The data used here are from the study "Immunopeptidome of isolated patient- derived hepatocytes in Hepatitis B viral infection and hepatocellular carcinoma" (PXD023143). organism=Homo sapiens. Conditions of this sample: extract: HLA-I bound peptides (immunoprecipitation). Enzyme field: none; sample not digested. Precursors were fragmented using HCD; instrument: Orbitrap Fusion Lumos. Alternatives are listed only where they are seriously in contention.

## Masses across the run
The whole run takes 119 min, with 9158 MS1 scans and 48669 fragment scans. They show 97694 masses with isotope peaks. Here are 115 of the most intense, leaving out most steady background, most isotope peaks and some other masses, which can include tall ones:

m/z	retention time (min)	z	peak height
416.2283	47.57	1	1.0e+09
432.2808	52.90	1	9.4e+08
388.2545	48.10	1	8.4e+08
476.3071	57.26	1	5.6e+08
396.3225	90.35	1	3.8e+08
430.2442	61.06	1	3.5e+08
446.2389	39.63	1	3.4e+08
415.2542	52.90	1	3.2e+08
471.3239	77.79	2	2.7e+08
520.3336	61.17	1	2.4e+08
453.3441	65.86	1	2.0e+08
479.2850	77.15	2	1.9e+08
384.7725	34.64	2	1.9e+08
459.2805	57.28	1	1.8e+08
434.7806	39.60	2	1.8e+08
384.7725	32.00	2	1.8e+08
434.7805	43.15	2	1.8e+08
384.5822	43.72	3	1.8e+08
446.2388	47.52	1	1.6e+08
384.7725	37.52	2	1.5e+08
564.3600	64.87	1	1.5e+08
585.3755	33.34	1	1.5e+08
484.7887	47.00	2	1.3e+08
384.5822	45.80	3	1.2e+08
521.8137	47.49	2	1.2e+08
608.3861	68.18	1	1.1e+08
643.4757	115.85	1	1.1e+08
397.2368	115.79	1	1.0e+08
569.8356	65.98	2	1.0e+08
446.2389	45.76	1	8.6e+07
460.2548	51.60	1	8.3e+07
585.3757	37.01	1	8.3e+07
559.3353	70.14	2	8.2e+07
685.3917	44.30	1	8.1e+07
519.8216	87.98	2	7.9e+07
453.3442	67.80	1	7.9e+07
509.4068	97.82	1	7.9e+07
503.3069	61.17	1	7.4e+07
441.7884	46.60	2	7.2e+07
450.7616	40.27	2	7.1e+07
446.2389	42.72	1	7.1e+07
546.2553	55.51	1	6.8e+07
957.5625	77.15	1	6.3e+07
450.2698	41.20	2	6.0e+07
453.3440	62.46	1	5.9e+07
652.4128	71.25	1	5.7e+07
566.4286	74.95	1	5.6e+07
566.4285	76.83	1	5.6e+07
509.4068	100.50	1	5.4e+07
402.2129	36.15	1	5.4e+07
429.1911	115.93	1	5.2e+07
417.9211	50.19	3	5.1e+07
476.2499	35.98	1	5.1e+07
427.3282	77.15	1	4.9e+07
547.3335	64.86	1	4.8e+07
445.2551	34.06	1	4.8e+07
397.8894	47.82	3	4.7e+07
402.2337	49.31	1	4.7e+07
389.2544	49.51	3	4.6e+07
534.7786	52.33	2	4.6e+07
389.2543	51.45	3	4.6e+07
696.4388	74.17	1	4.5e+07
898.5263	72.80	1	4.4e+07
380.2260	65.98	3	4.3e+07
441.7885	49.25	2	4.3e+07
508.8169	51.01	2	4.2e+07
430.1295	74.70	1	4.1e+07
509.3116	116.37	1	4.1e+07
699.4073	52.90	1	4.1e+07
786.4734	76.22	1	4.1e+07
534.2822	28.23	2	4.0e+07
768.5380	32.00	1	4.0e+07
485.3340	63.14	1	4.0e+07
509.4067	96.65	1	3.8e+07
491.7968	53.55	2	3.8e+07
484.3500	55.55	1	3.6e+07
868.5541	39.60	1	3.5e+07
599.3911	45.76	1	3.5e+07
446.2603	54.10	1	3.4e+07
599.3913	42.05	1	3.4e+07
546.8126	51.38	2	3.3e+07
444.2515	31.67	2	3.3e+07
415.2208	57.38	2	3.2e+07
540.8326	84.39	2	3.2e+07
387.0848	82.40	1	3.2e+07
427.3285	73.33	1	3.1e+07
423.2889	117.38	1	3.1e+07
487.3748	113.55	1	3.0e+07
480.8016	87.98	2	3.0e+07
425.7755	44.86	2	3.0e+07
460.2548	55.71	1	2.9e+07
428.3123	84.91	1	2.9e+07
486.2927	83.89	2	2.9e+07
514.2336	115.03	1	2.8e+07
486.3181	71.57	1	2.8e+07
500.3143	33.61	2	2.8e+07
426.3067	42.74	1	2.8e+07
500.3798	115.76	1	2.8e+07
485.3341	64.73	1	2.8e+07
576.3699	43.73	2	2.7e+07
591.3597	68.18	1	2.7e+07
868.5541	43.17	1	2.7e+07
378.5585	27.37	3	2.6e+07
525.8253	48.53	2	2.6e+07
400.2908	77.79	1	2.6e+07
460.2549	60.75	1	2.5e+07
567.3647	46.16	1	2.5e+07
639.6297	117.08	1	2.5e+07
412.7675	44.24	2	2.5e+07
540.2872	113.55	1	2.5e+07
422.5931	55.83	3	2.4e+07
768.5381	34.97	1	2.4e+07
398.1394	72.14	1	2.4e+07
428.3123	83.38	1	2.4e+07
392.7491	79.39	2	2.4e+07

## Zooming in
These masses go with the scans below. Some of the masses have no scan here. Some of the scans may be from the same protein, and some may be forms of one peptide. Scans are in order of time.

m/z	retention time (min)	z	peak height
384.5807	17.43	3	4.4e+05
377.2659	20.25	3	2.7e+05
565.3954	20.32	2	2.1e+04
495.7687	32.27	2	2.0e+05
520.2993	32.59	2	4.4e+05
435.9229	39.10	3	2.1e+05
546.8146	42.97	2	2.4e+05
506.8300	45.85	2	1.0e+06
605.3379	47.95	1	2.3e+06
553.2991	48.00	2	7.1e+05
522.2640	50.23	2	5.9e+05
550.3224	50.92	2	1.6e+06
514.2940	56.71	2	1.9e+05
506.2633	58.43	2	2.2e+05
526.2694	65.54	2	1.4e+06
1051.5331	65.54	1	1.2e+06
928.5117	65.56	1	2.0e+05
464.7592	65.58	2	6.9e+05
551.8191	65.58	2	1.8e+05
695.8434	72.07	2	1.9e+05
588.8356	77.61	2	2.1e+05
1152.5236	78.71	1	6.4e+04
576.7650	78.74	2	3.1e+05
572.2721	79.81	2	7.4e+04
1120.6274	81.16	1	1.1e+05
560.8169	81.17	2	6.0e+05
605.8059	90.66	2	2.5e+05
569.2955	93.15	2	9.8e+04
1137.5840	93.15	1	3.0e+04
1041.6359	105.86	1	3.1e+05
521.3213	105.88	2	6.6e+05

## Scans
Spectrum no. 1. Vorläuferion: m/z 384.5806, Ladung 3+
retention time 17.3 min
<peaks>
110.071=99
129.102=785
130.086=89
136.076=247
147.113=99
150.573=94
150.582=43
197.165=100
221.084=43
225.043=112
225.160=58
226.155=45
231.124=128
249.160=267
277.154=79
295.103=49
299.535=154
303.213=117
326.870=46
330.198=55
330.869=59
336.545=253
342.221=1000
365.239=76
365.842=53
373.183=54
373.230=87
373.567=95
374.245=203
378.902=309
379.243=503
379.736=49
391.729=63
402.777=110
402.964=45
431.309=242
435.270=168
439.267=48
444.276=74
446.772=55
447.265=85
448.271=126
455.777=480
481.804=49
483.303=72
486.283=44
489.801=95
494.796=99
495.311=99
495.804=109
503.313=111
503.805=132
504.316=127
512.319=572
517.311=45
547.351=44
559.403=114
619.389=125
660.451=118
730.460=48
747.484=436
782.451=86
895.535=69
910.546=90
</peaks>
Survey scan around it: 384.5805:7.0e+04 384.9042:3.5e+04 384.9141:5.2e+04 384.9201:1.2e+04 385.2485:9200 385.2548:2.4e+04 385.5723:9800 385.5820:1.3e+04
What each peak is: [(147.11, "y1"), (303.21, "y2"), (431.31, "y3"), (559.40, "y4"), (660.45, "y5"), (747.48, "y6"), (374.25, "y6^2+"), (910.55, "y7"), (455.78, "y7^2+"), (512.32, "y8^2+"), (503.31, "b8^2+"), (129.10, "y1-18"), (130.09, "y1-17"), (730.46, "y6-17"), (365.24, "y6-18^2+"), (446.77, "y7-18^2+"), (447.27, "y7-17^2+"), (503.81, "y8-17^2+"), (225.16, "b2-17"), (494.80, "b8-17^2+"), (378.90, "precursor-17^3+"), (136.08, "imm Y")]
Suggested sequence: KLYSTKKRK (firm)
Protein: Small ribosomal subunit protein bS6m (MRPS6, P82932)

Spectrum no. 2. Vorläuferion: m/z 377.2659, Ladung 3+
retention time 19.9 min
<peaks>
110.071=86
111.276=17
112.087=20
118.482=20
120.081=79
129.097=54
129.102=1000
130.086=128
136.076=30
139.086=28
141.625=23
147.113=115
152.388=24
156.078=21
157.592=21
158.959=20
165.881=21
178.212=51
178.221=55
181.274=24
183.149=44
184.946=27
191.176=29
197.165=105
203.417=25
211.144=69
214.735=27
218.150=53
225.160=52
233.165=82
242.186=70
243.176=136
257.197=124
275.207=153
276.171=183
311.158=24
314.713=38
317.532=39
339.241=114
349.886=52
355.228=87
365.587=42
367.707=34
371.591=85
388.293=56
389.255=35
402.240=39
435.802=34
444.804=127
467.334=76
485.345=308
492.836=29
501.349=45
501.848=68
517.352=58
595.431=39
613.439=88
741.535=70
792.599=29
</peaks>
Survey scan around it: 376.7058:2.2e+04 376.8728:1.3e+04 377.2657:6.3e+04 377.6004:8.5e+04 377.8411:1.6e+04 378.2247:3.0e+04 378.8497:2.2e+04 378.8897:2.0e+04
What each peak is: [(147.11, "y1"), (275.21, "y2"), (388.29, "y3"), (485.35, "y4"), (243.18, "y4^2+"), (613.44, "y5"), (741.54, "y6"), (444.80, "y7^2+"), (501.35, "y8^2+"), (242.19, "b2"), (389.26, "b3"), (517.35, "b4"), (129.10, "y1-18"), (130.09, "y1-17"), (257.20, "y2-18"), (467.33, "y4-18"), (492.84, "y8-17^2+"), (225.16, "b2-17"), (314.71, "b5-17^2+"), (371.59, "precursor-17^3+"), (339.24, "internal KPL"), (120.08, "imm F")]
Suggested sequence: KIFKKPLKK (firm)
Protein: Stromal interaction molecule 1 (STIM1, Q13586)

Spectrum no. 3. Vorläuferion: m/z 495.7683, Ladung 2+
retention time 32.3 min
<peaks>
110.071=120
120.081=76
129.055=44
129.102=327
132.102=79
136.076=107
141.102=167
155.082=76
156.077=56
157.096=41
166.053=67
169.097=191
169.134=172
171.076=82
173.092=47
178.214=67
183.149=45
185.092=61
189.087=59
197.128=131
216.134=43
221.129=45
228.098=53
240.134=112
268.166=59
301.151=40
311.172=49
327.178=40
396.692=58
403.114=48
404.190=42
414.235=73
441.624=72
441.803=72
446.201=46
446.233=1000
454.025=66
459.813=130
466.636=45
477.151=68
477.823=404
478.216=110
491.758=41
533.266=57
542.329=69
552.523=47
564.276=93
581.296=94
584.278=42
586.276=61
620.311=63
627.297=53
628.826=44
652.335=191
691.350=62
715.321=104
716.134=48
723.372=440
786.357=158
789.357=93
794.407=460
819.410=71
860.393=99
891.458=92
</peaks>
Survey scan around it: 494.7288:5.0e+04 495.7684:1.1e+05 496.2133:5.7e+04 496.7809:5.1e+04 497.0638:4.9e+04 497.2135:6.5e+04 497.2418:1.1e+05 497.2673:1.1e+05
What each peak is: [(166.05, "y1"), (581.30, "y5"), (652.34, "y6"), (723.37, "y7"), (794.41, "y8"), (891.46, "y9"), (446.23, "y9^2+"), (197.13, "b2"), (268.17, "b3"), (189.09, "y2-64"), (414.24, "y9-64^2+"), (169.13, "a2"), (240.13, "internal PAA"), (301.15, "internal AAAS"), (311.17, "internal PAAA")]
Suggested sequence: VPAAASKISM[Oxidation] (firm)
Protein: Gamma-tubulin complex component 2 (TUBGCP2, Q9BSJ2)

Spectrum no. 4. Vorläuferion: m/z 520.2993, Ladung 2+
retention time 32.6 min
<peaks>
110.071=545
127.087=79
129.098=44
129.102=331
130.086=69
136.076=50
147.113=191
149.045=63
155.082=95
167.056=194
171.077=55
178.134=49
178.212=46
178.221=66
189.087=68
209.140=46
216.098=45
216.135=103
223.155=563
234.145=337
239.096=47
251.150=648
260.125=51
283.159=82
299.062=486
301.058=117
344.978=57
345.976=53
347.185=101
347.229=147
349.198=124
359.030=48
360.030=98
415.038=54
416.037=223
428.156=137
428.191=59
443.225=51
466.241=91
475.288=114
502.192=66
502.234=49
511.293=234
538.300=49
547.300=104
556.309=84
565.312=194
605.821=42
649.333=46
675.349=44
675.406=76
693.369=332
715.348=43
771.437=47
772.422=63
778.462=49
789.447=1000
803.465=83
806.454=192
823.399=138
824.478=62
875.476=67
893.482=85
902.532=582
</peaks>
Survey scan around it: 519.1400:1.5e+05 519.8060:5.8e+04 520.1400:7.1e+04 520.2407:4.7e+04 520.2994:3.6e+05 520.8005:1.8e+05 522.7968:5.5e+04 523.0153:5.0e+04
What each peak is: [(147.11, "y1"), (234.15, "y2"), (347.23, "y3"), (475.29, "y4"), (675.41, "y6"), (789.45, "y7"), (902.53, "y8"), (251.15, "b2"), (466.24, "b4"), (565.31, "b5"), (283.16, "b5^2+"), (693.37, "b6"), (347.19, "b6^2+"), (806.45, "b7"), (893.48, "b8"), (129.10, "y1-18"), (130.09, "y1-17"), (216.14, "y2-18"), (771.44, "y7-18"), (772.42, "y7-17"), (547.30, "b5-18"), (875.48, "b8-18"), (223.16, "a2"), (778.46, "a7"), (511.29, "precursor-18^2+"), (216.10, "internal NT"), (443.23, "internal NTVQ"), (110.07, "imm H")]
Suggested sequence: HLNTVQLSK (firm)
Protein: GPI ethanolamine phosphate transferase 2, catalytic subunit (PIGG, Q5H8A4)

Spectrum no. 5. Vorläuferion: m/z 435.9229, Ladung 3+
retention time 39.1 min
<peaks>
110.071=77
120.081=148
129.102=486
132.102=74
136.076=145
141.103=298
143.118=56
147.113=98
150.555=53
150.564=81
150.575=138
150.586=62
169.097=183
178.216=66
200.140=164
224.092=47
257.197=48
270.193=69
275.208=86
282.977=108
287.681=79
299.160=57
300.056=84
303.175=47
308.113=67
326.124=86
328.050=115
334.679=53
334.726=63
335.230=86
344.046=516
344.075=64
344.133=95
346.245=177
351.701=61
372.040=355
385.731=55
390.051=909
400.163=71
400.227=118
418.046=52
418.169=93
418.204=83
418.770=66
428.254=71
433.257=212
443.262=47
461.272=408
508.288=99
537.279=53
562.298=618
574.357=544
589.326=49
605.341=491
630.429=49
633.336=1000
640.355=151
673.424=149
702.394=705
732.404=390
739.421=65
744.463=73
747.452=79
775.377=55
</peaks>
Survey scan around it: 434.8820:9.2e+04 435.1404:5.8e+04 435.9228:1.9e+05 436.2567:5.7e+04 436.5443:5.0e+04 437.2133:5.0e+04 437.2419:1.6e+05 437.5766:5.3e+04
What each peak is: [(147.11, "y1"), (275.21, "y2"), (346.25, "y3"), (461.27, "y4"), (574.36, "y5"), (287.68, "y5^2+"), (673.42, "y6"), (744.46, "y7"), (270.19, "b2"), (433.26, "b3"), (562.30, "b4"), (633.34, "b5"), (732.40, "b6"), (129.10, "y1-18"), (257.20, "y2-18"), (443.26, "y4-18"), (428.25, "y8-18^2+"), (605.34, "a5"), (136.08, "imm Y")]
Suggested sequence: RLYEAVIDAKK (firm)
Protein: DmX-like protein 1 (DMXL1, Q9Y485)

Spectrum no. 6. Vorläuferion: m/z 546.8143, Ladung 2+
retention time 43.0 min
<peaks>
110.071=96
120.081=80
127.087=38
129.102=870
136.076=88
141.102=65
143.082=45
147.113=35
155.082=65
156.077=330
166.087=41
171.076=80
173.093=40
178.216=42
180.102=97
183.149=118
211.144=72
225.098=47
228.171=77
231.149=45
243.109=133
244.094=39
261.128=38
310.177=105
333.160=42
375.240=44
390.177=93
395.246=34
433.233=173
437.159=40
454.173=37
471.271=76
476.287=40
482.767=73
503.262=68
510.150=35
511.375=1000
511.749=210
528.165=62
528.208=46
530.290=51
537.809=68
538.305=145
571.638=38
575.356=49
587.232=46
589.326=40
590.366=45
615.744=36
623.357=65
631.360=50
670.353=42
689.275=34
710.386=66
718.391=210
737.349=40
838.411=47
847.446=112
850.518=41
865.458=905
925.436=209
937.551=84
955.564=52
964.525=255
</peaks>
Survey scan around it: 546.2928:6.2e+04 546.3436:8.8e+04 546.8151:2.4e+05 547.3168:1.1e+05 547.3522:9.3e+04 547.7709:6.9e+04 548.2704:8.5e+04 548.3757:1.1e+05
What each peak is: [(156.08, "y1"), (243.11, "y2"), (390.18, "y3"), (503.26, "y4"), (631.36, "y5"), (718.39, "y6"), (865.46, "y7"), (433.23, "y7^2+"), (964.53, "y8"), (482.77, "y8^2+"), (228.17, "b2"), (375.24, "b3"), (590.37, "b5"), (850.52, "b7"), (937.55, "b8"), (225.10, "y2-18"), (847.45, "y7-18"), (211.14, "b2-17"), (537.81, "precursor-18^2+"), (538.31, "precursor-17^2+"), (476.29, "internal FSKI"), (110.07, "imm H"), (120.08, "imm F")]
Suggested sequence: KVFSKIFSH (firm)
Protein: Cytochrome P450 26B1 (CYP26B1, Q9NR63)

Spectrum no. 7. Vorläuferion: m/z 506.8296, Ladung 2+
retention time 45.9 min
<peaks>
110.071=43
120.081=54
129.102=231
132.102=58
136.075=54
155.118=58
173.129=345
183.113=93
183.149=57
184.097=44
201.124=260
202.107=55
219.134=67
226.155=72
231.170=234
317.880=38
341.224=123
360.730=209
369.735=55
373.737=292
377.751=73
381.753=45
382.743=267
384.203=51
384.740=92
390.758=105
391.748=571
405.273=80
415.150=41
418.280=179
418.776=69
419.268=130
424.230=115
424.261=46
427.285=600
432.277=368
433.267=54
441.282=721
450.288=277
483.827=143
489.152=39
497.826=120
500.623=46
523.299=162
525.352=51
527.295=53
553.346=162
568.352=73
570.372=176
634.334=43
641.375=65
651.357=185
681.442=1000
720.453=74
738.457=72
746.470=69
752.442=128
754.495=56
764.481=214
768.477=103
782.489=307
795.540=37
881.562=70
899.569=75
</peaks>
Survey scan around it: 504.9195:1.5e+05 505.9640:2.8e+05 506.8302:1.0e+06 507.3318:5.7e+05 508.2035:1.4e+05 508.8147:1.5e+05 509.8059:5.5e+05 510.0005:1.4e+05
What each peak is: [(132.10, "y1"), (231.17, "y2"), (899.57, "y8"), (450.29, "y8^2+"), (553.35, "b5"), (681.44, "b6"), (341.22, "b6^2+"), (782.49, "b7"), (391.75, "b7^2+"), (881.56, "b8"), (441.28, "b8^2+"), (764.48, "b7-18"), (382.74, "b7-18^2+"), (432.28, "b8-18^2+"), (183.15, "a2"), (525.35, "a5"), (754.50, "a7"), (497.83, "precursor-18^2+"), (173.13, "internal TV-28"), (183.11, "internal TV-18"), (201.12, "internal TV")]
Suggested sequence: LPRSVKTVL (firm)
Protein: Glycerate kinase (GLYCTK, Q8IVS8)

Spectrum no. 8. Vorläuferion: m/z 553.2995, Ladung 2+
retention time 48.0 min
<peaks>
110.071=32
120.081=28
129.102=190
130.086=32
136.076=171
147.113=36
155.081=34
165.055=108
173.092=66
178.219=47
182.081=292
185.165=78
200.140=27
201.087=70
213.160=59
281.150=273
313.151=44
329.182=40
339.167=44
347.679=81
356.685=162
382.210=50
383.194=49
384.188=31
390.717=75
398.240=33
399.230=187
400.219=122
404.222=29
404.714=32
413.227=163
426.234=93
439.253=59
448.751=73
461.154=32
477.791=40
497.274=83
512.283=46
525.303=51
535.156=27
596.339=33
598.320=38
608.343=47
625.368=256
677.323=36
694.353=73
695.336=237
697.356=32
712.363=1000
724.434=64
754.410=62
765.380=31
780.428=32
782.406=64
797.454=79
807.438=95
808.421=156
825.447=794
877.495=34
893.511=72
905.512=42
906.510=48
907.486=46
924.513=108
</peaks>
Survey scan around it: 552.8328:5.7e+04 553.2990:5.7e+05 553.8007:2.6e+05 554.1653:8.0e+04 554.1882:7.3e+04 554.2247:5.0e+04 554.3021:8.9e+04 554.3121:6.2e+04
What each peak is: [(182.08, "y1"), (281.15, "y2"), (905.51, "y8"), (201.09, "b2"), (329.18, "b3"), (400.22, "b4"), (497.27, "b5"), (598.32, "b6"), (712.36, "b7"), (356.69, "b7^2+"), (825.45, "b8"), (413.23, "b8^2+"), (924.51, "b9"), (382.21, "b4-18"), (383.19, "b4-17"), (694.35, "b7-18"), (695.34, "b7-17"), (347.68, "b7-18^2+"), (807.44, "b8-18"), (808.42, "b8-17"), (404.22, "b8-18^2+"), (404.71, "b8-17^2+"), (906.51, "b9-18"), (907.49, "b9-17"), (173.09, "a2"), (797.45, "a8"), (185.17, "internal IV-28"), (200.14, "internal KA"), (213.16, "internal IV"), (313.15, "internal PTN"), (384.19, "internal APTN"), (398.24, "internal KAPT"), (426.23, "internal EKAP"), (525.30, "internal PTNIV"), (136.08, "imm Y")]
Suggested sequence: AEKAPTNIVY (firm)
Protein: Replication protein A 32 kDa subunit (RPA2, P15927)

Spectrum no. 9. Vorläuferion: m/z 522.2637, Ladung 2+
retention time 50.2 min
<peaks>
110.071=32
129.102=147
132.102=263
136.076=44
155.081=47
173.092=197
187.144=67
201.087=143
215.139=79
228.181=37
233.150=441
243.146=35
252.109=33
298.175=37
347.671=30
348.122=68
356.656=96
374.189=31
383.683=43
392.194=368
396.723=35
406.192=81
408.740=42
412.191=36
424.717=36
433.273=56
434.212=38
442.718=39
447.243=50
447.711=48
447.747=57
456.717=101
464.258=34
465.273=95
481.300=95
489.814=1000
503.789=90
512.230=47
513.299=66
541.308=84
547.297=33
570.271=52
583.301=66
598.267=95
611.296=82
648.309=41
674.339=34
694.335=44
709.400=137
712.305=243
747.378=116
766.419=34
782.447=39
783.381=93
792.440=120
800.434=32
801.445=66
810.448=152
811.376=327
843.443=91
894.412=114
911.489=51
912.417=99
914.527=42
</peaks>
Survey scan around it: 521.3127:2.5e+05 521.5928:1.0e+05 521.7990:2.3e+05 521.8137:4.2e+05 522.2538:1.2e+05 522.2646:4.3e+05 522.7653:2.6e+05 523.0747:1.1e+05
What each peak is: [(132.10, "y1"), (233.15, "y2"), (843.44, "y7"), (201.09, "b2"), (348.12, "b3"), (598.27, "b5"), (712.31, "b6"), (356.66, "b6^2+"), (811.38, "b7"), (406.19, "b7^2+"), (912.42, "b8"), (456.72, "b8^2+"), (215.14, "y2-18"), (648.31, "b6-64"), (747.38, "b7-64"), (894.41, "b8-18"), (447.71, "b8-18^2+"), (173.09, "a2"), (570.27, "a5"), (783.38, "a7"), (464.26, "internal LHNV"), (512.23, "internal M[Oxidation]LHN"), (110.07, "imm H")]
Suggested sequence: AEM[Oxidation]LHNVTL (firm)
Protein: Gamma-parvin (PARVG, Q9HBI0)

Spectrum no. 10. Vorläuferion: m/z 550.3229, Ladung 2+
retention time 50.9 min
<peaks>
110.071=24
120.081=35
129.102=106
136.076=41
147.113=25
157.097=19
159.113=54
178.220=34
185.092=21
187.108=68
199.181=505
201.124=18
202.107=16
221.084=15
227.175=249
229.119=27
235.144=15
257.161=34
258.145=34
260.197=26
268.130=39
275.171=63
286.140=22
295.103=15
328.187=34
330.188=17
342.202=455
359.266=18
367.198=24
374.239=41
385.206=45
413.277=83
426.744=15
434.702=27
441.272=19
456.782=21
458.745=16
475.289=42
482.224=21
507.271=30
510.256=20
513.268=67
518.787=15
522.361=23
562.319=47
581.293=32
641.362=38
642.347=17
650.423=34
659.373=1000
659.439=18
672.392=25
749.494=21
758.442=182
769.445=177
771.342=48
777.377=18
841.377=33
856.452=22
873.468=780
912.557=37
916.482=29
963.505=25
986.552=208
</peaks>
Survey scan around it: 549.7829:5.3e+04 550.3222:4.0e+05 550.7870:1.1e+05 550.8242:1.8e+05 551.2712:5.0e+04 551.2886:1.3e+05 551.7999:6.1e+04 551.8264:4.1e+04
What each peak is: [(147.11, "y1"), (275.17, "y2"), (374.24, "y3"), (475.29, "y4"), (562.32, "y5"), (659.37, "y6"), (330.19, "y6^2+"), (758.44, "y7"), (873.47, "y8"), (986.55, "y9"), (227.18, "b2"), (342.20, "b3"), (441.27, "b4"), (129.10, "y1-18"), (257.16, "y2-18"), (258.15, "y2-17"), (641.36, "y6-18"), (642.35, "y6-17"), (199.18, "a2"), (413.28, "a4"), (157.10, "internal PS-28"), (185.09, "internal PS"), (201.12, "internal TV"), (229.12, "internal LD"), (268.13, "internal PST-18"), (286.14, "internal PST"), (328.19, "internal LDV"), (385.21, "internal VPST"), (513.27, "internal PSTVQ")]
Suggested sequence: ILDVPSTVQK (firm)
Protein: Fibronectin (FN1, P02751)

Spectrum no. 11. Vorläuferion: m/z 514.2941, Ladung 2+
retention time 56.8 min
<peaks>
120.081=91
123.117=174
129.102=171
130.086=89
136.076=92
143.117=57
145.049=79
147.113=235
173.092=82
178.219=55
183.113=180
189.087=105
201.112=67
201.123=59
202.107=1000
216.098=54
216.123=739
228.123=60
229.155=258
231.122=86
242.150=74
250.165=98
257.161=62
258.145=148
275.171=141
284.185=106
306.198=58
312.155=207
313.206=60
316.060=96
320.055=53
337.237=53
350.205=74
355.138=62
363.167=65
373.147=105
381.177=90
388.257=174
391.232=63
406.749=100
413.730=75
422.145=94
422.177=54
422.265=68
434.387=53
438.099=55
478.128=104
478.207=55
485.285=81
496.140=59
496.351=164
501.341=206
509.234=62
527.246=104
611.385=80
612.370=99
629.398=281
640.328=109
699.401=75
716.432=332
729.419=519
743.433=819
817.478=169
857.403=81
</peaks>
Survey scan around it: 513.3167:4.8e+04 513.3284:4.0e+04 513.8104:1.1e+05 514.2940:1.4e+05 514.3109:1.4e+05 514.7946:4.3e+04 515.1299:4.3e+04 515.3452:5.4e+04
What each peak is: [(147.11, "y1"), (275.17, "y2"), (388.26, "y3"), (501.34, "y4"), (629.40, "y5"), (716.43, "y6"), (817.48, "y7"), (312.16, "b3"), (527.25, "b5"), (640.33, "b6"), (129.10, "y1-18"), (130.09, "y1-17"), (257.16, "y2-18"), (258.15, "y2-17"), (612.37, "y5-17"), (699.40, "y6-17"), (350.21, "y6-17^2+"), (381.18, "b4-18"), (509.23, "b5-18"), (183.11, "a2")]
Suggested sequence: [Gln->pyro-Glu]-QVTSQILQK (firm)
Protein: Hepatoma-derived growth factor-related protein 2 (HDGFL2, Q7Z4V5)

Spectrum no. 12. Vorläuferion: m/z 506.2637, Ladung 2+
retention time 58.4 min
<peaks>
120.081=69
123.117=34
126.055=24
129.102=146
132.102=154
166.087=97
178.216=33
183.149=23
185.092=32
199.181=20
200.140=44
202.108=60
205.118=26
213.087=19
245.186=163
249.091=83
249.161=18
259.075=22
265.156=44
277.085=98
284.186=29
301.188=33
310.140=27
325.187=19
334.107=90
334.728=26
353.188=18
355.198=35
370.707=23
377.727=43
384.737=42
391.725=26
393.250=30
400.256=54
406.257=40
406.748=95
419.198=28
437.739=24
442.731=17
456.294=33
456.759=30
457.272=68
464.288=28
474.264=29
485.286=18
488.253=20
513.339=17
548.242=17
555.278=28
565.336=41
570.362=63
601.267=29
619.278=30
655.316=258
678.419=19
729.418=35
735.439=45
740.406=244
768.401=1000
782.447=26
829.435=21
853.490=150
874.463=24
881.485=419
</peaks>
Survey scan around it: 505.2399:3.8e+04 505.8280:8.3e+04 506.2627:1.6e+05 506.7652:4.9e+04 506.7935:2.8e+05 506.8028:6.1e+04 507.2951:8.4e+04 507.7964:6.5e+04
What each peak is: [(166.09, "y1"), (265.16, "y2"), (393.25, "y3"), (464.29, "y4"), (565.34, "y5"), (678.42, "y6"), (735.44, "y7"), (277.09, "b2"), (334.11, "b3"), (548.24, "b5"), (619.28, "b6"), (213.09, "b2-64"), (259.08, "b2-18"), (555.28, "b6-64"), (601.27, "b6-18"), (782.45, "b8-64"), (249.09, "a2"), (474.26, "precursor-64^2+"), (120.08, "imm F")]
Suggested sequence: M[Oxidation]EGLTAKVF (firm)
Protein: DNA topoisomerase 1 (TOP1, P11387)

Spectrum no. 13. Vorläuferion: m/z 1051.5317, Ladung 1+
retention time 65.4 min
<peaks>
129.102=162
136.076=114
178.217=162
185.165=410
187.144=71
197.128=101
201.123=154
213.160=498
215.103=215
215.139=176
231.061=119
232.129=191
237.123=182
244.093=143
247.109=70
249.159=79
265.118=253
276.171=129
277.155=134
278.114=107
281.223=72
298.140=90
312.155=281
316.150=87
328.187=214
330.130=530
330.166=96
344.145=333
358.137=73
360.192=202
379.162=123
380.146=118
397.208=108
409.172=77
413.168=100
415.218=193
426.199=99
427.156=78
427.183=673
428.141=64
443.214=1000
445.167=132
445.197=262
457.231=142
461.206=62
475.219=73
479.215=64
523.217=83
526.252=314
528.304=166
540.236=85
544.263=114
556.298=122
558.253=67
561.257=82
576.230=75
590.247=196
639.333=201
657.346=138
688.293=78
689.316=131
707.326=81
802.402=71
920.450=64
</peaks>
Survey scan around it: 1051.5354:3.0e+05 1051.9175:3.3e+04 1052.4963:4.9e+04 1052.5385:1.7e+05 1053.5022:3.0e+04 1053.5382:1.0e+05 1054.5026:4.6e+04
What each peak is: [(232.13, "y2"), (213.16, "b2"), (328.19, "b3"), (443.21, "b4"), (556.30, "b5"), (657.35, "b6"), (479.22, "y4-17"), (707.33, "y6-17"), (639.33, "b6-18"), (802.40, "b7-18"), (185.17, "a2"), (415.22, "a4"), (528.30, "a5"), (312.16, "internal DIT-18"), (330.13, "internal VDD"), (330.17, "internal DIT"), (344.15, "internal DDI"), (379.16, "internal TYN"), (136.08, "imm Y")]
Suggested sequence: IVDDITYNV (firm)
Protein: Fibronectin (FN1, P02751)

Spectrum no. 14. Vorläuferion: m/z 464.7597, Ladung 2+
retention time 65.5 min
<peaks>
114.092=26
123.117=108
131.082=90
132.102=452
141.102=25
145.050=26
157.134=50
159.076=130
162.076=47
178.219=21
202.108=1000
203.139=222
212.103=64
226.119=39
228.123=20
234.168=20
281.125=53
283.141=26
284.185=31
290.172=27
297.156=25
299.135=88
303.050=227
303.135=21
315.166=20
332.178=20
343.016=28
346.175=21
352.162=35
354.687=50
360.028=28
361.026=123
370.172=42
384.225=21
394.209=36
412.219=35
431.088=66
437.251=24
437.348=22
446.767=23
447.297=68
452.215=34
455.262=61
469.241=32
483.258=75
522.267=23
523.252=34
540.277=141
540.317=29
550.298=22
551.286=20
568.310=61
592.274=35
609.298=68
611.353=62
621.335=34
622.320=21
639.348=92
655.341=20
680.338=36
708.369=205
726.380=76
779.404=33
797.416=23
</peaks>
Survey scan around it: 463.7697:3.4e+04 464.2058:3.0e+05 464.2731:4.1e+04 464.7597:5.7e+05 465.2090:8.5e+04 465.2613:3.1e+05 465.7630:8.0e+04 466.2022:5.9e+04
What each peak is: [(132.10, "y1"), (203.14, "y2"), (290.17, "y3"), (283.14, "b3"), (370.17, "b4"), (483.26, "b5"), (540.28, "b6"), (639.35, "b7"), (726.38, "b8"), (797.42, "b9"), (114.09, "y1-18"), (352.16, "b4-18"), (522.27, "b6-18"), (523.25, "b6-17"), (621.34, "b7-18"), (622.32, "b7-17"), (708.37, "b8-18"), (779.40, "b9-18"), (141.10, "a2"), (455.26, "a5"), (611.35, "a7"), (281.13, "internal PNS-18"), (297.16, "internal NSL-18"), (299.14, "internal PNS"), (315.17, "internal NSL"), (412.22, "internal PNSL"), (469.24, "internal PNSLG"), (568.31, "internal PNSLGV")]
Suggested sequence: APNSLGVSAL (firm)
Protein: Hepatocyte nuclear factor 4-alpha (HNF4A, P41235)

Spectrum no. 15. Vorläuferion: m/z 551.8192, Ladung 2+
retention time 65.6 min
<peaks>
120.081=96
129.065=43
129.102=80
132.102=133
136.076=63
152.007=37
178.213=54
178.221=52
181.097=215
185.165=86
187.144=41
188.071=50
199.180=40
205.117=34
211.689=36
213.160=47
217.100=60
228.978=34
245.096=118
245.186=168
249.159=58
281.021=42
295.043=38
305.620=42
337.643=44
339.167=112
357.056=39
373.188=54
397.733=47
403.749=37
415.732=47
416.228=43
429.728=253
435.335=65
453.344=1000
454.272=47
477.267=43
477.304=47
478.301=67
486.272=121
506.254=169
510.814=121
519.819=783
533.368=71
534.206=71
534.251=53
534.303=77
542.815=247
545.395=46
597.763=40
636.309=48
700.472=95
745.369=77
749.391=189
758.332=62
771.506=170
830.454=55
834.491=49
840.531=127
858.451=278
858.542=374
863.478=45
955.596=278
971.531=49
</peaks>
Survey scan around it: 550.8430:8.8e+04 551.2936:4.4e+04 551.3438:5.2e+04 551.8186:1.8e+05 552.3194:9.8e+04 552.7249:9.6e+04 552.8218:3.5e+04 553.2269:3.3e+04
What each peak is: [(132.10, "y1"), (245.19, "y2"), (700.47, "y6"), (771.51, "y7"), (858.54, "y8"), (955.60, "y9"), (478.30, "y9^2+"), (245.10, "b2"), (745.37, "b7"), (373.19, "b7^2+"), (858.45, "b8"), (429.73, "b8^2+"), (971.53, "b9"), (486.27, "b9^2+"), (840.53, "y8-18"), (181.10, "b2-64"), (339.17, "b4-64"), (477.27, "b9-18^2+"), (217.10, "a2"), (830.45, "a8"), (519.82, "precursor-64^2+"), (542.82, "precursor-18^2+")]
Suggested sequence: M[Oxidation]PSASRVILL (firm)
Protein: Cullin-7 (CUL7, Q14999) (or a close relative)

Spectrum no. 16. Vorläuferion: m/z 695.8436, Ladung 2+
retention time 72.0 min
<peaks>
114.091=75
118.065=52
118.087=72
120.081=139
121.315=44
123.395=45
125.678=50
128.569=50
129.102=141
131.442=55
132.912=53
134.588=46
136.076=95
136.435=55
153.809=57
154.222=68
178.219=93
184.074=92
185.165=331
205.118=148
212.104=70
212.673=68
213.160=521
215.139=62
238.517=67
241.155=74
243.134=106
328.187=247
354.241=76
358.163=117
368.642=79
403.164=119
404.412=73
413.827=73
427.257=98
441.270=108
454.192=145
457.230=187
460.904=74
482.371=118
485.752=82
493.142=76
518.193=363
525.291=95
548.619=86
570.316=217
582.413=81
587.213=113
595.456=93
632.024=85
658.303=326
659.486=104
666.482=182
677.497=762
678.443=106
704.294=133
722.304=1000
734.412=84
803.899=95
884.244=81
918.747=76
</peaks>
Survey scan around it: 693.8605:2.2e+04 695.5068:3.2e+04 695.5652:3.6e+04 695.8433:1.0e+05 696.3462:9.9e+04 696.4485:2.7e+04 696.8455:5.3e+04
What each peak is: none
Suggested sequence: none found

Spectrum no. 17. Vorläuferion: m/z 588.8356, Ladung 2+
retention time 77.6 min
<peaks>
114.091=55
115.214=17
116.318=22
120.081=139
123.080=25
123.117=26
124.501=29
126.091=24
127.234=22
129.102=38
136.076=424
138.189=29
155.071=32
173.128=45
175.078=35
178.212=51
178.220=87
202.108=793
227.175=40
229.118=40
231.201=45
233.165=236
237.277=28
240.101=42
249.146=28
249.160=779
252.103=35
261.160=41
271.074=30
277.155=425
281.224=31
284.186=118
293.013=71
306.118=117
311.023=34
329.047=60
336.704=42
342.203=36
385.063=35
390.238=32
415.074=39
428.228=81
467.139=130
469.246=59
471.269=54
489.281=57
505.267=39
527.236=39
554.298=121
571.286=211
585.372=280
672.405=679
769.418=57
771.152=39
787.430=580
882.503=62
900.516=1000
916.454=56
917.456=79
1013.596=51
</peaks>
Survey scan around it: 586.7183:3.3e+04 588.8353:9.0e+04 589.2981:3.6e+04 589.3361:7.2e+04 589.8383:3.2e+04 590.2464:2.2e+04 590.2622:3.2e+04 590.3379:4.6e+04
What each peak is: [(585.37, "y5"), (672.41, "y6"), (336.70, "y6^2+"), (787.43, "y7"), (900.52, "y8"), (1013.60, "y9"), (277.16, "b2"), (390.24, "b3"), (505.27, "b4"), (114.09, "y1-18"), (284.19, "y5-18^2+"), (769.42, "y7-18"), (882.50, "y8-18"), (249.16, "a2"), (227.18, "internal LL"), (229.12, "internal LD"), (342.20, "internal LLD"), (136.08, "imm Y")]
Suggested sequence: YLLDSPSLRL (firm)
Protein: GDP-fucose transporter 1 (SLC35C1, Q96A29)

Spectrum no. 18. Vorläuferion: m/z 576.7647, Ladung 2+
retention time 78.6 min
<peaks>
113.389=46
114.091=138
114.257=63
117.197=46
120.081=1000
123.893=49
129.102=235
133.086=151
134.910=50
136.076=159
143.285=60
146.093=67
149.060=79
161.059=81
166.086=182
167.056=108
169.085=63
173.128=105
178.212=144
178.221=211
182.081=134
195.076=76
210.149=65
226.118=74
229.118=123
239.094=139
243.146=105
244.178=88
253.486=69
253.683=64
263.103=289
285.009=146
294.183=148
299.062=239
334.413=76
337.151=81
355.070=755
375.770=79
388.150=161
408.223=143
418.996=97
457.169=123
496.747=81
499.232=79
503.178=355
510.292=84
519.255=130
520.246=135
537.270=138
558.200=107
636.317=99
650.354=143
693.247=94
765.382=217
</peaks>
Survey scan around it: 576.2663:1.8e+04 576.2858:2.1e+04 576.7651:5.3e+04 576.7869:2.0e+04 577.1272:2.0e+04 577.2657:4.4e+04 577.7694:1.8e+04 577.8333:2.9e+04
What each peak is: [(166.09, "y1"), (294.18, "y2"), (408.22, "y3"), (537.27, "y4"), (650.35, "y5"), (765.38, "y6"), (388.15, "b3"), (503.18, "b4"), (519.26, "y4-18"), (520.25, "y4-17"), (120.08, "imm F")]
Suggested sequence: [Gln->pyro-Glu]-QEFDLENKF (firm)
Protein: Phosphoglucomutase-like protein 5 (PGM5, Q15124)

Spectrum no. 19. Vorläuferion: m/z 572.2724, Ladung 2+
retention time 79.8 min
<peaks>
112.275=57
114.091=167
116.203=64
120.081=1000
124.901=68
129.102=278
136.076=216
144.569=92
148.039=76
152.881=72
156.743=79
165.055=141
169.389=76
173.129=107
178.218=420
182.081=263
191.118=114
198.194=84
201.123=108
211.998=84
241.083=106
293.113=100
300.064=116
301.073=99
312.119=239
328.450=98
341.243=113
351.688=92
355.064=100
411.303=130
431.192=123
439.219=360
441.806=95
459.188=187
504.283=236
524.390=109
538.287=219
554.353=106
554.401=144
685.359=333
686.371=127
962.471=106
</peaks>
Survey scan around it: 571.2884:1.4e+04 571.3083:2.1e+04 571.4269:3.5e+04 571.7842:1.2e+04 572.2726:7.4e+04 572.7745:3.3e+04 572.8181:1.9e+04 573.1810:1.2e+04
What each peak is: [(182.08, "y1"), (439.22, "y3"), (538.29, "y4"), (685.36, "y5"), (241.08, "b2"), (312.12, "b3"), (459.19, "b4"), (962.47, "b8"), (293.11, "y2-18"), (431.19, "a4"), (504.28, "internal FVKE"), (120.08, "imm F"), (136.08, "imm Y")]
Suggested sequence: [Gln->pyro-Glu]-QEAFFVKEY (firm)
Protein: Dedicator of cytokinesis protein 4 (DOCK4, Q8N1I0)

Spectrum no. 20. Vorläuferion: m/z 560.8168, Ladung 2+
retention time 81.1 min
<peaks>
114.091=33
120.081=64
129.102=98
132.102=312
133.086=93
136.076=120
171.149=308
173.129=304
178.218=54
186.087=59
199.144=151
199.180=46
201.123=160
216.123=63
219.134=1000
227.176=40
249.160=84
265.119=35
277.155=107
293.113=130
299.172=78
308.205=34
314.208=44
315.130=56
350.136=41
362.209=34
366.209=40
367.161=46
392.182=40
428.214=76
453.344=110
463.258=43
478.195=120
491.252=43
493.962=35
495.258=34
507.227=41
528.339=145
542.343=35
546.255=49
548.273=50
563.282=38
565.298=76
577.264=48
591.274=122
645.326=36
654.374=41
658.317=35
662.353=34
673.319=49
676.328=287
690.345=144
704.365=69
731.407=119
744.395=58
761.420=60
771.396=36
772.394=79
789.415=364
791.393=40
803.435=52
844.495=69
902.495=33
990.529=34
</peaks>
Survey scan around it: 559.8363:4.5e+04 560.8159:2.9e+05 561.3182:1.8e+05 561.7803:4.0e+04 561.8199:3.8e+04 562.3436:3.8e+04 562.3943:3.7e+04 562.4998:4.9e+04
What each peak is: [(132.10, "y1"), (219.13, "y2"), (199.14, "b2"), (362.21, "b3"), (491.25, "b4"), (548.27, "b5"), (676.33, "b6"), (789.42, "b7"), (902.50, "b8"), (114.09, "y1-18"), (201.12, "y2-18"), (314.21, "y3-18"), (658.32, "b6-18"), (772.39, "b7-17"), (171.15, "a2"), (463.26, "a4"), (761.42, "a7"), (186.09, "internal GQ"), (199.18, "internal LI-28"), (227.18, "internal LI"), (265.12, "internal YE-28"), (293.11, "internal YE"), (299.17, "internal GQL"), (315.13, "internal EGQ"), (350.14, "internal YEG"), (392.18, "internal VYE"), (428.21, "internal EGQL"), (478.20, "internal YEGQ"), (136.08, "imm Y")]
Suggested sequence: VVYEGQLISI (firm)
Protein: Fibronectin (FN1, P02751)

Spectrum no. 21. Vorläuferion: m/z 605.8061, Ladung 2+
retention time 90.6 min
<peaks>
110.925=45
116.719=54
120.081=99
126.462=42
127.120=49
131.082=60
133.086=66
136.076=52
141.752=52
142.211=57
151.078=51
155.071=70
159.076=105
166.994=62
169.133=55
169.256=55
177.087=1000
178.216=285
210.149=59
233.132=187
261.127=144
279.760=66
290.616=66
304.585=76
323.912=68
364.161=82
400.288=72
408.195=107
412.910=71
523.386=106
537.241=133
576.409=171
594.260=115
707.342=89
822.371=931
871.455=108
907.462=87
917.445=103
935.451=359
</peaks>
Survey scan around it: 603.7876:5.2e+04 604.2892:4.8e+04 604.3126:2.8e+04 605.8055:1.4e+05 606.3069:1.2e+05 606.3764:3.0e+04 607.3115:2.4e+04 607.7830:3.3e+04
What each peak is: [(177.09, "y2"), (261.13, "b2"), (408.20, "b3"), (537.24, "b4"), (594.26, "b5"), (707.34, "b6"), (822.37, "b7"), (935.45, "b8"), (159.08, "y2-18"), (871.46, "b8-64"), (917.45, "b8-18"), (233.13, "a2"), (907.46, "a8"), (120.08, "imm F")]
Suggested sequence: M[Oxidation]LFEGLDLVSA (firm)
Protein: Cytochrome P450 26B1 (CYP26B1, Q9NR63)

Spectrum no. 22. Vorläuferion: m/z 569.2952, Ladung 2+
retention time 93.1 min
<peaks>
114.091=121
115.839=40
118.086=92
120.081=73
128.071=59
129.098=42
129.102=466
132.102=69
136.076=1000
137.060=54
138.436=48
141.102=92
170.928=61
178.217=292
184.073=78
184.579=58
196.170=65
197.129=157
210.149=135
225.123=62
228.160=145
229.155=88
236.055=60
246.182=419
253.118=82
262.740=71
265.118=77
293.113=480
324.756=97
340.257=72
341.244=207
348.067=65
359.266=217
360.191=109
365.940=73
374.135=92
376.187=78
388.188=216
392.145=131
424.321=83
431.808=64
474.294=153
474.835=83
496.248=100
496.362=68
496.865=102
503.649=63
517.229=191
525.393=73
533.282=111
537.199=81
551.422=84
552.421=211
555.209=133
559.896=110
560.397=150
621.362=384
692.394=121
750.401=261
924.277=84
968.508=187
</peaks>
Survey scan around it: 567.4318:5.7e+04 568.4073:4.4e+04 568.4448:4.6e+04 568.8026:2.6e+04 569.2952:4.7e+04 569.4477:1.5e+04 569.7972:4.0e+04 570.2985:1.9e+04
What each peak is: [(118.09, "y1"), (246.18, "y2"), (359.27, "y3"), (474.29, "y4"), (621.36, "y5"), (750.40, "y6"), (225.12, "b2"), (388.19, "b3"), (517.23, "b4"), (229.16, "y2-17"), (197.13, "a2"), (360.19, "a3"), (374.14, "internal EFD-18"), (376.19, "internal FDI"), (392.15, "internal EFD"), (555.21, "internal YEFD"), (120.08, "imm F"), (136.08, "imm Y")]
Suggested sequence: [Gln->pyro-Glu]-QLYEFDIKV (firm)
Protein: N-acetylglucosamine-6-sulfatase (GNS, P15586)

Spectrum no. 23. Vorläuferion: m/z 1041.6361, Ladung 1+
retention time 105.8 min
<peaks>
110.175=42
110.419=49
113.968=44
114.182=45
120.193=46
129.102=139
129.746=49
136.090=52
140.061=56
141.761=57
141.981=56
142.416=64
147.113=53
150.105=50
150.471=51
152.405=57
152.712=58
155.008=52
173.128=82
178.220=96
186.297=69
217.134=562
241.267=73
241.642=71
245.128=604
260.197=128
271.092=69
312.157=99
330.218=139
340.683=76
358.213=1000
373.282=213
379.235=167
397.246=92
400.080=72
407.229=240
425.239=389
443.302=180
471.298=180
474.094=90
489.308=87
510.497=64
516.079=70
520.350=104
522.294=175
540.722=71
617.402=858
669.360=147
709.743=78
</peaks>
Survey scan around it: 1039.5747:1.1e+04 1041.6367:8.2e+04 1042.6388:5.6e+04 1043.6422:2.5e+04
What each peak is: [(147.11, "y1"), (260.20, "y2"), (373.28, "y3"), (520.35, "y4"), (617.40, "y5"), (312.16, "b3"), (425.24, "b4"), (522.29, "b5"), (669.36, "b6"), (129.10, "y1-18"), (407.23, "b4-18"), (397.25, "a4"), (358.21, "internal IPF"), (471.30, "internal IPFL")]
Suggested sequence: [Gln->pyro-Glu]-QISIPFLLK (firm)
Protein: Protein Niban 2 (NIBAN2, Q96TA1)

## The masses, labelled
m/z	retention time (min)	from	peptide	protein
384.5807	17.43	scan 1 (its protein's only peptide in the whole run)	KLYSTKKRK	MRPS6 (rests on one peptide)
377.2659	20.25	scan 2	KIFKKPLKK	STIM1
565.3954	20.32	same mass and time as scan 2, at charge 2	KIFKKPLKK	STIM1
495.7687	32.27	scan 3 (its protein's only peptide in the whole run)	VPAAASKISM[Oxidation]	TUBGCP2 (rests on one peptide)
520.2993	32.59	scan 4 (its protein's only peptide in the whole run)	HLNTVQLSK	PIGG (rests on one peptide)
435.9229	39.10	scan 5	RLYEAVIDAKK	DMXL1
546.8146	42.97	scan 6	KVFSKIFSH	CYP26B1
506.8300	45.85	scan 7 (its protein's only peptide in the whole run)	LPRSVKTVL	GLYCTK (rests on one peptide)
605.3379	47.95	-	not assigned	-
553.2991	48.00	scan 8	AEKAPTNIVY	RPA2
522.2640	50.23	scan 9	AEM[Oxidation]LHNVTL	PARVG
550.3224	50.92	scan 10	ILDVPSTVQK	FN1
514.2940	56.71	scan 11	[Gln->pyro-Glu]-QVTSQILQK	HDGFL2
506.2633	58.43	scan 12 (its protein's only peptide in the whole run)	M[Oxidation]EGLTAKVF	TOP1 (rests on one peptide)
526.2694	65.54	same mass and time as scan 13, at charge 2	IVDDITYNV	FN1
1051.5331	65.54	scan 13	IVDDITYNV	FN1
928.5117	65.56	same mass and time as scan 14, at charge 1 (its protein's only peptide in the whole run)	APNSLGVSAL	HNF4A (rests on one peptide)
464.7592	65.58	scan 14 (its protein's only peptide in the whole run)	APNSLGVSAL	HNF4A (rests on one peptide)
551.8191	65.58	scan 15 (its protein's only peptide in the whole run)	M[Oxidation]PSASRVILL	CUL7 (or a close relative) (rests on one peptide)
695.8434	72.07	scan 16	not assigned	-
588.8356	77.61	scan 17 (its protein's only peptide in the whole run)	YLLDSPSLRL	SLC35C1 (rests on one peptide)
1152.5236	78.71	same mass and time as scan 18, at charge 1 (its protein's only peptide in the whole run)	[Gln->pyro-Glu]-QEFDLENKF	PGM5 (rests on one peptide)
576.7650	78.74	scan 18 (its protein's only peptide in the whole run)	[Gln->pyro-Glu]-QEFDLENKF	PGM5 (rests on one peptide)
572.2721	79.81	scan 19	[Gln->pyro-Glu]-QEAFFVKEY	DOCK4
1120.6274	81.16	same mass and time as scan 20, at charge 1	VVYEGQLISI	FN1
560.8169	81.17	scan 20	VVYEGQLISI	FN1
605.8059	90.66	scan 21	M[Oxidation]LFEGLDLVSA	CYP26B1
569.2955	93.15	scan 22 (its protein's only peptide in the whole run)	[Gln->pyro-Glu]-QLYEFDIKV	GNS (rests on one peptide)
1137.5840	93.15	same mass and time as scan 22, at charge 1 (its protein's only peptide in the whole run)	[Gln->pyro-Glu]-QLYEFDIKV	GNS (rests on one peptide)
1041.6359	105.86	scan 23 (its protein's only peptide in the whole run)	[Gln->pyro-Glu]-QISIPFLLK	NIBAN2 (rests on one peptide)
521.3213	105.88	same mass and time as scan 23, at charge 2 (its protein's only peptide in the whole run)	[Gln->pyro-Glu]-QISIPFLLK	NIBAN2 (rests on one peptide)

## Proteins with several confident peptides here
- Scans 6 and 21: 2 peptides of Cytochrome P450 26B1 (CYP26B1, Q9NR63). These scans cover residues 1-11 and 143-151 of its 512 residues.
- Scans 10, 13 and 20: 3 peptides of Fibronectin (FN1, P02751). These scans cover residues 519-527, 675-684 and 2101-2110 of its 2477 residues.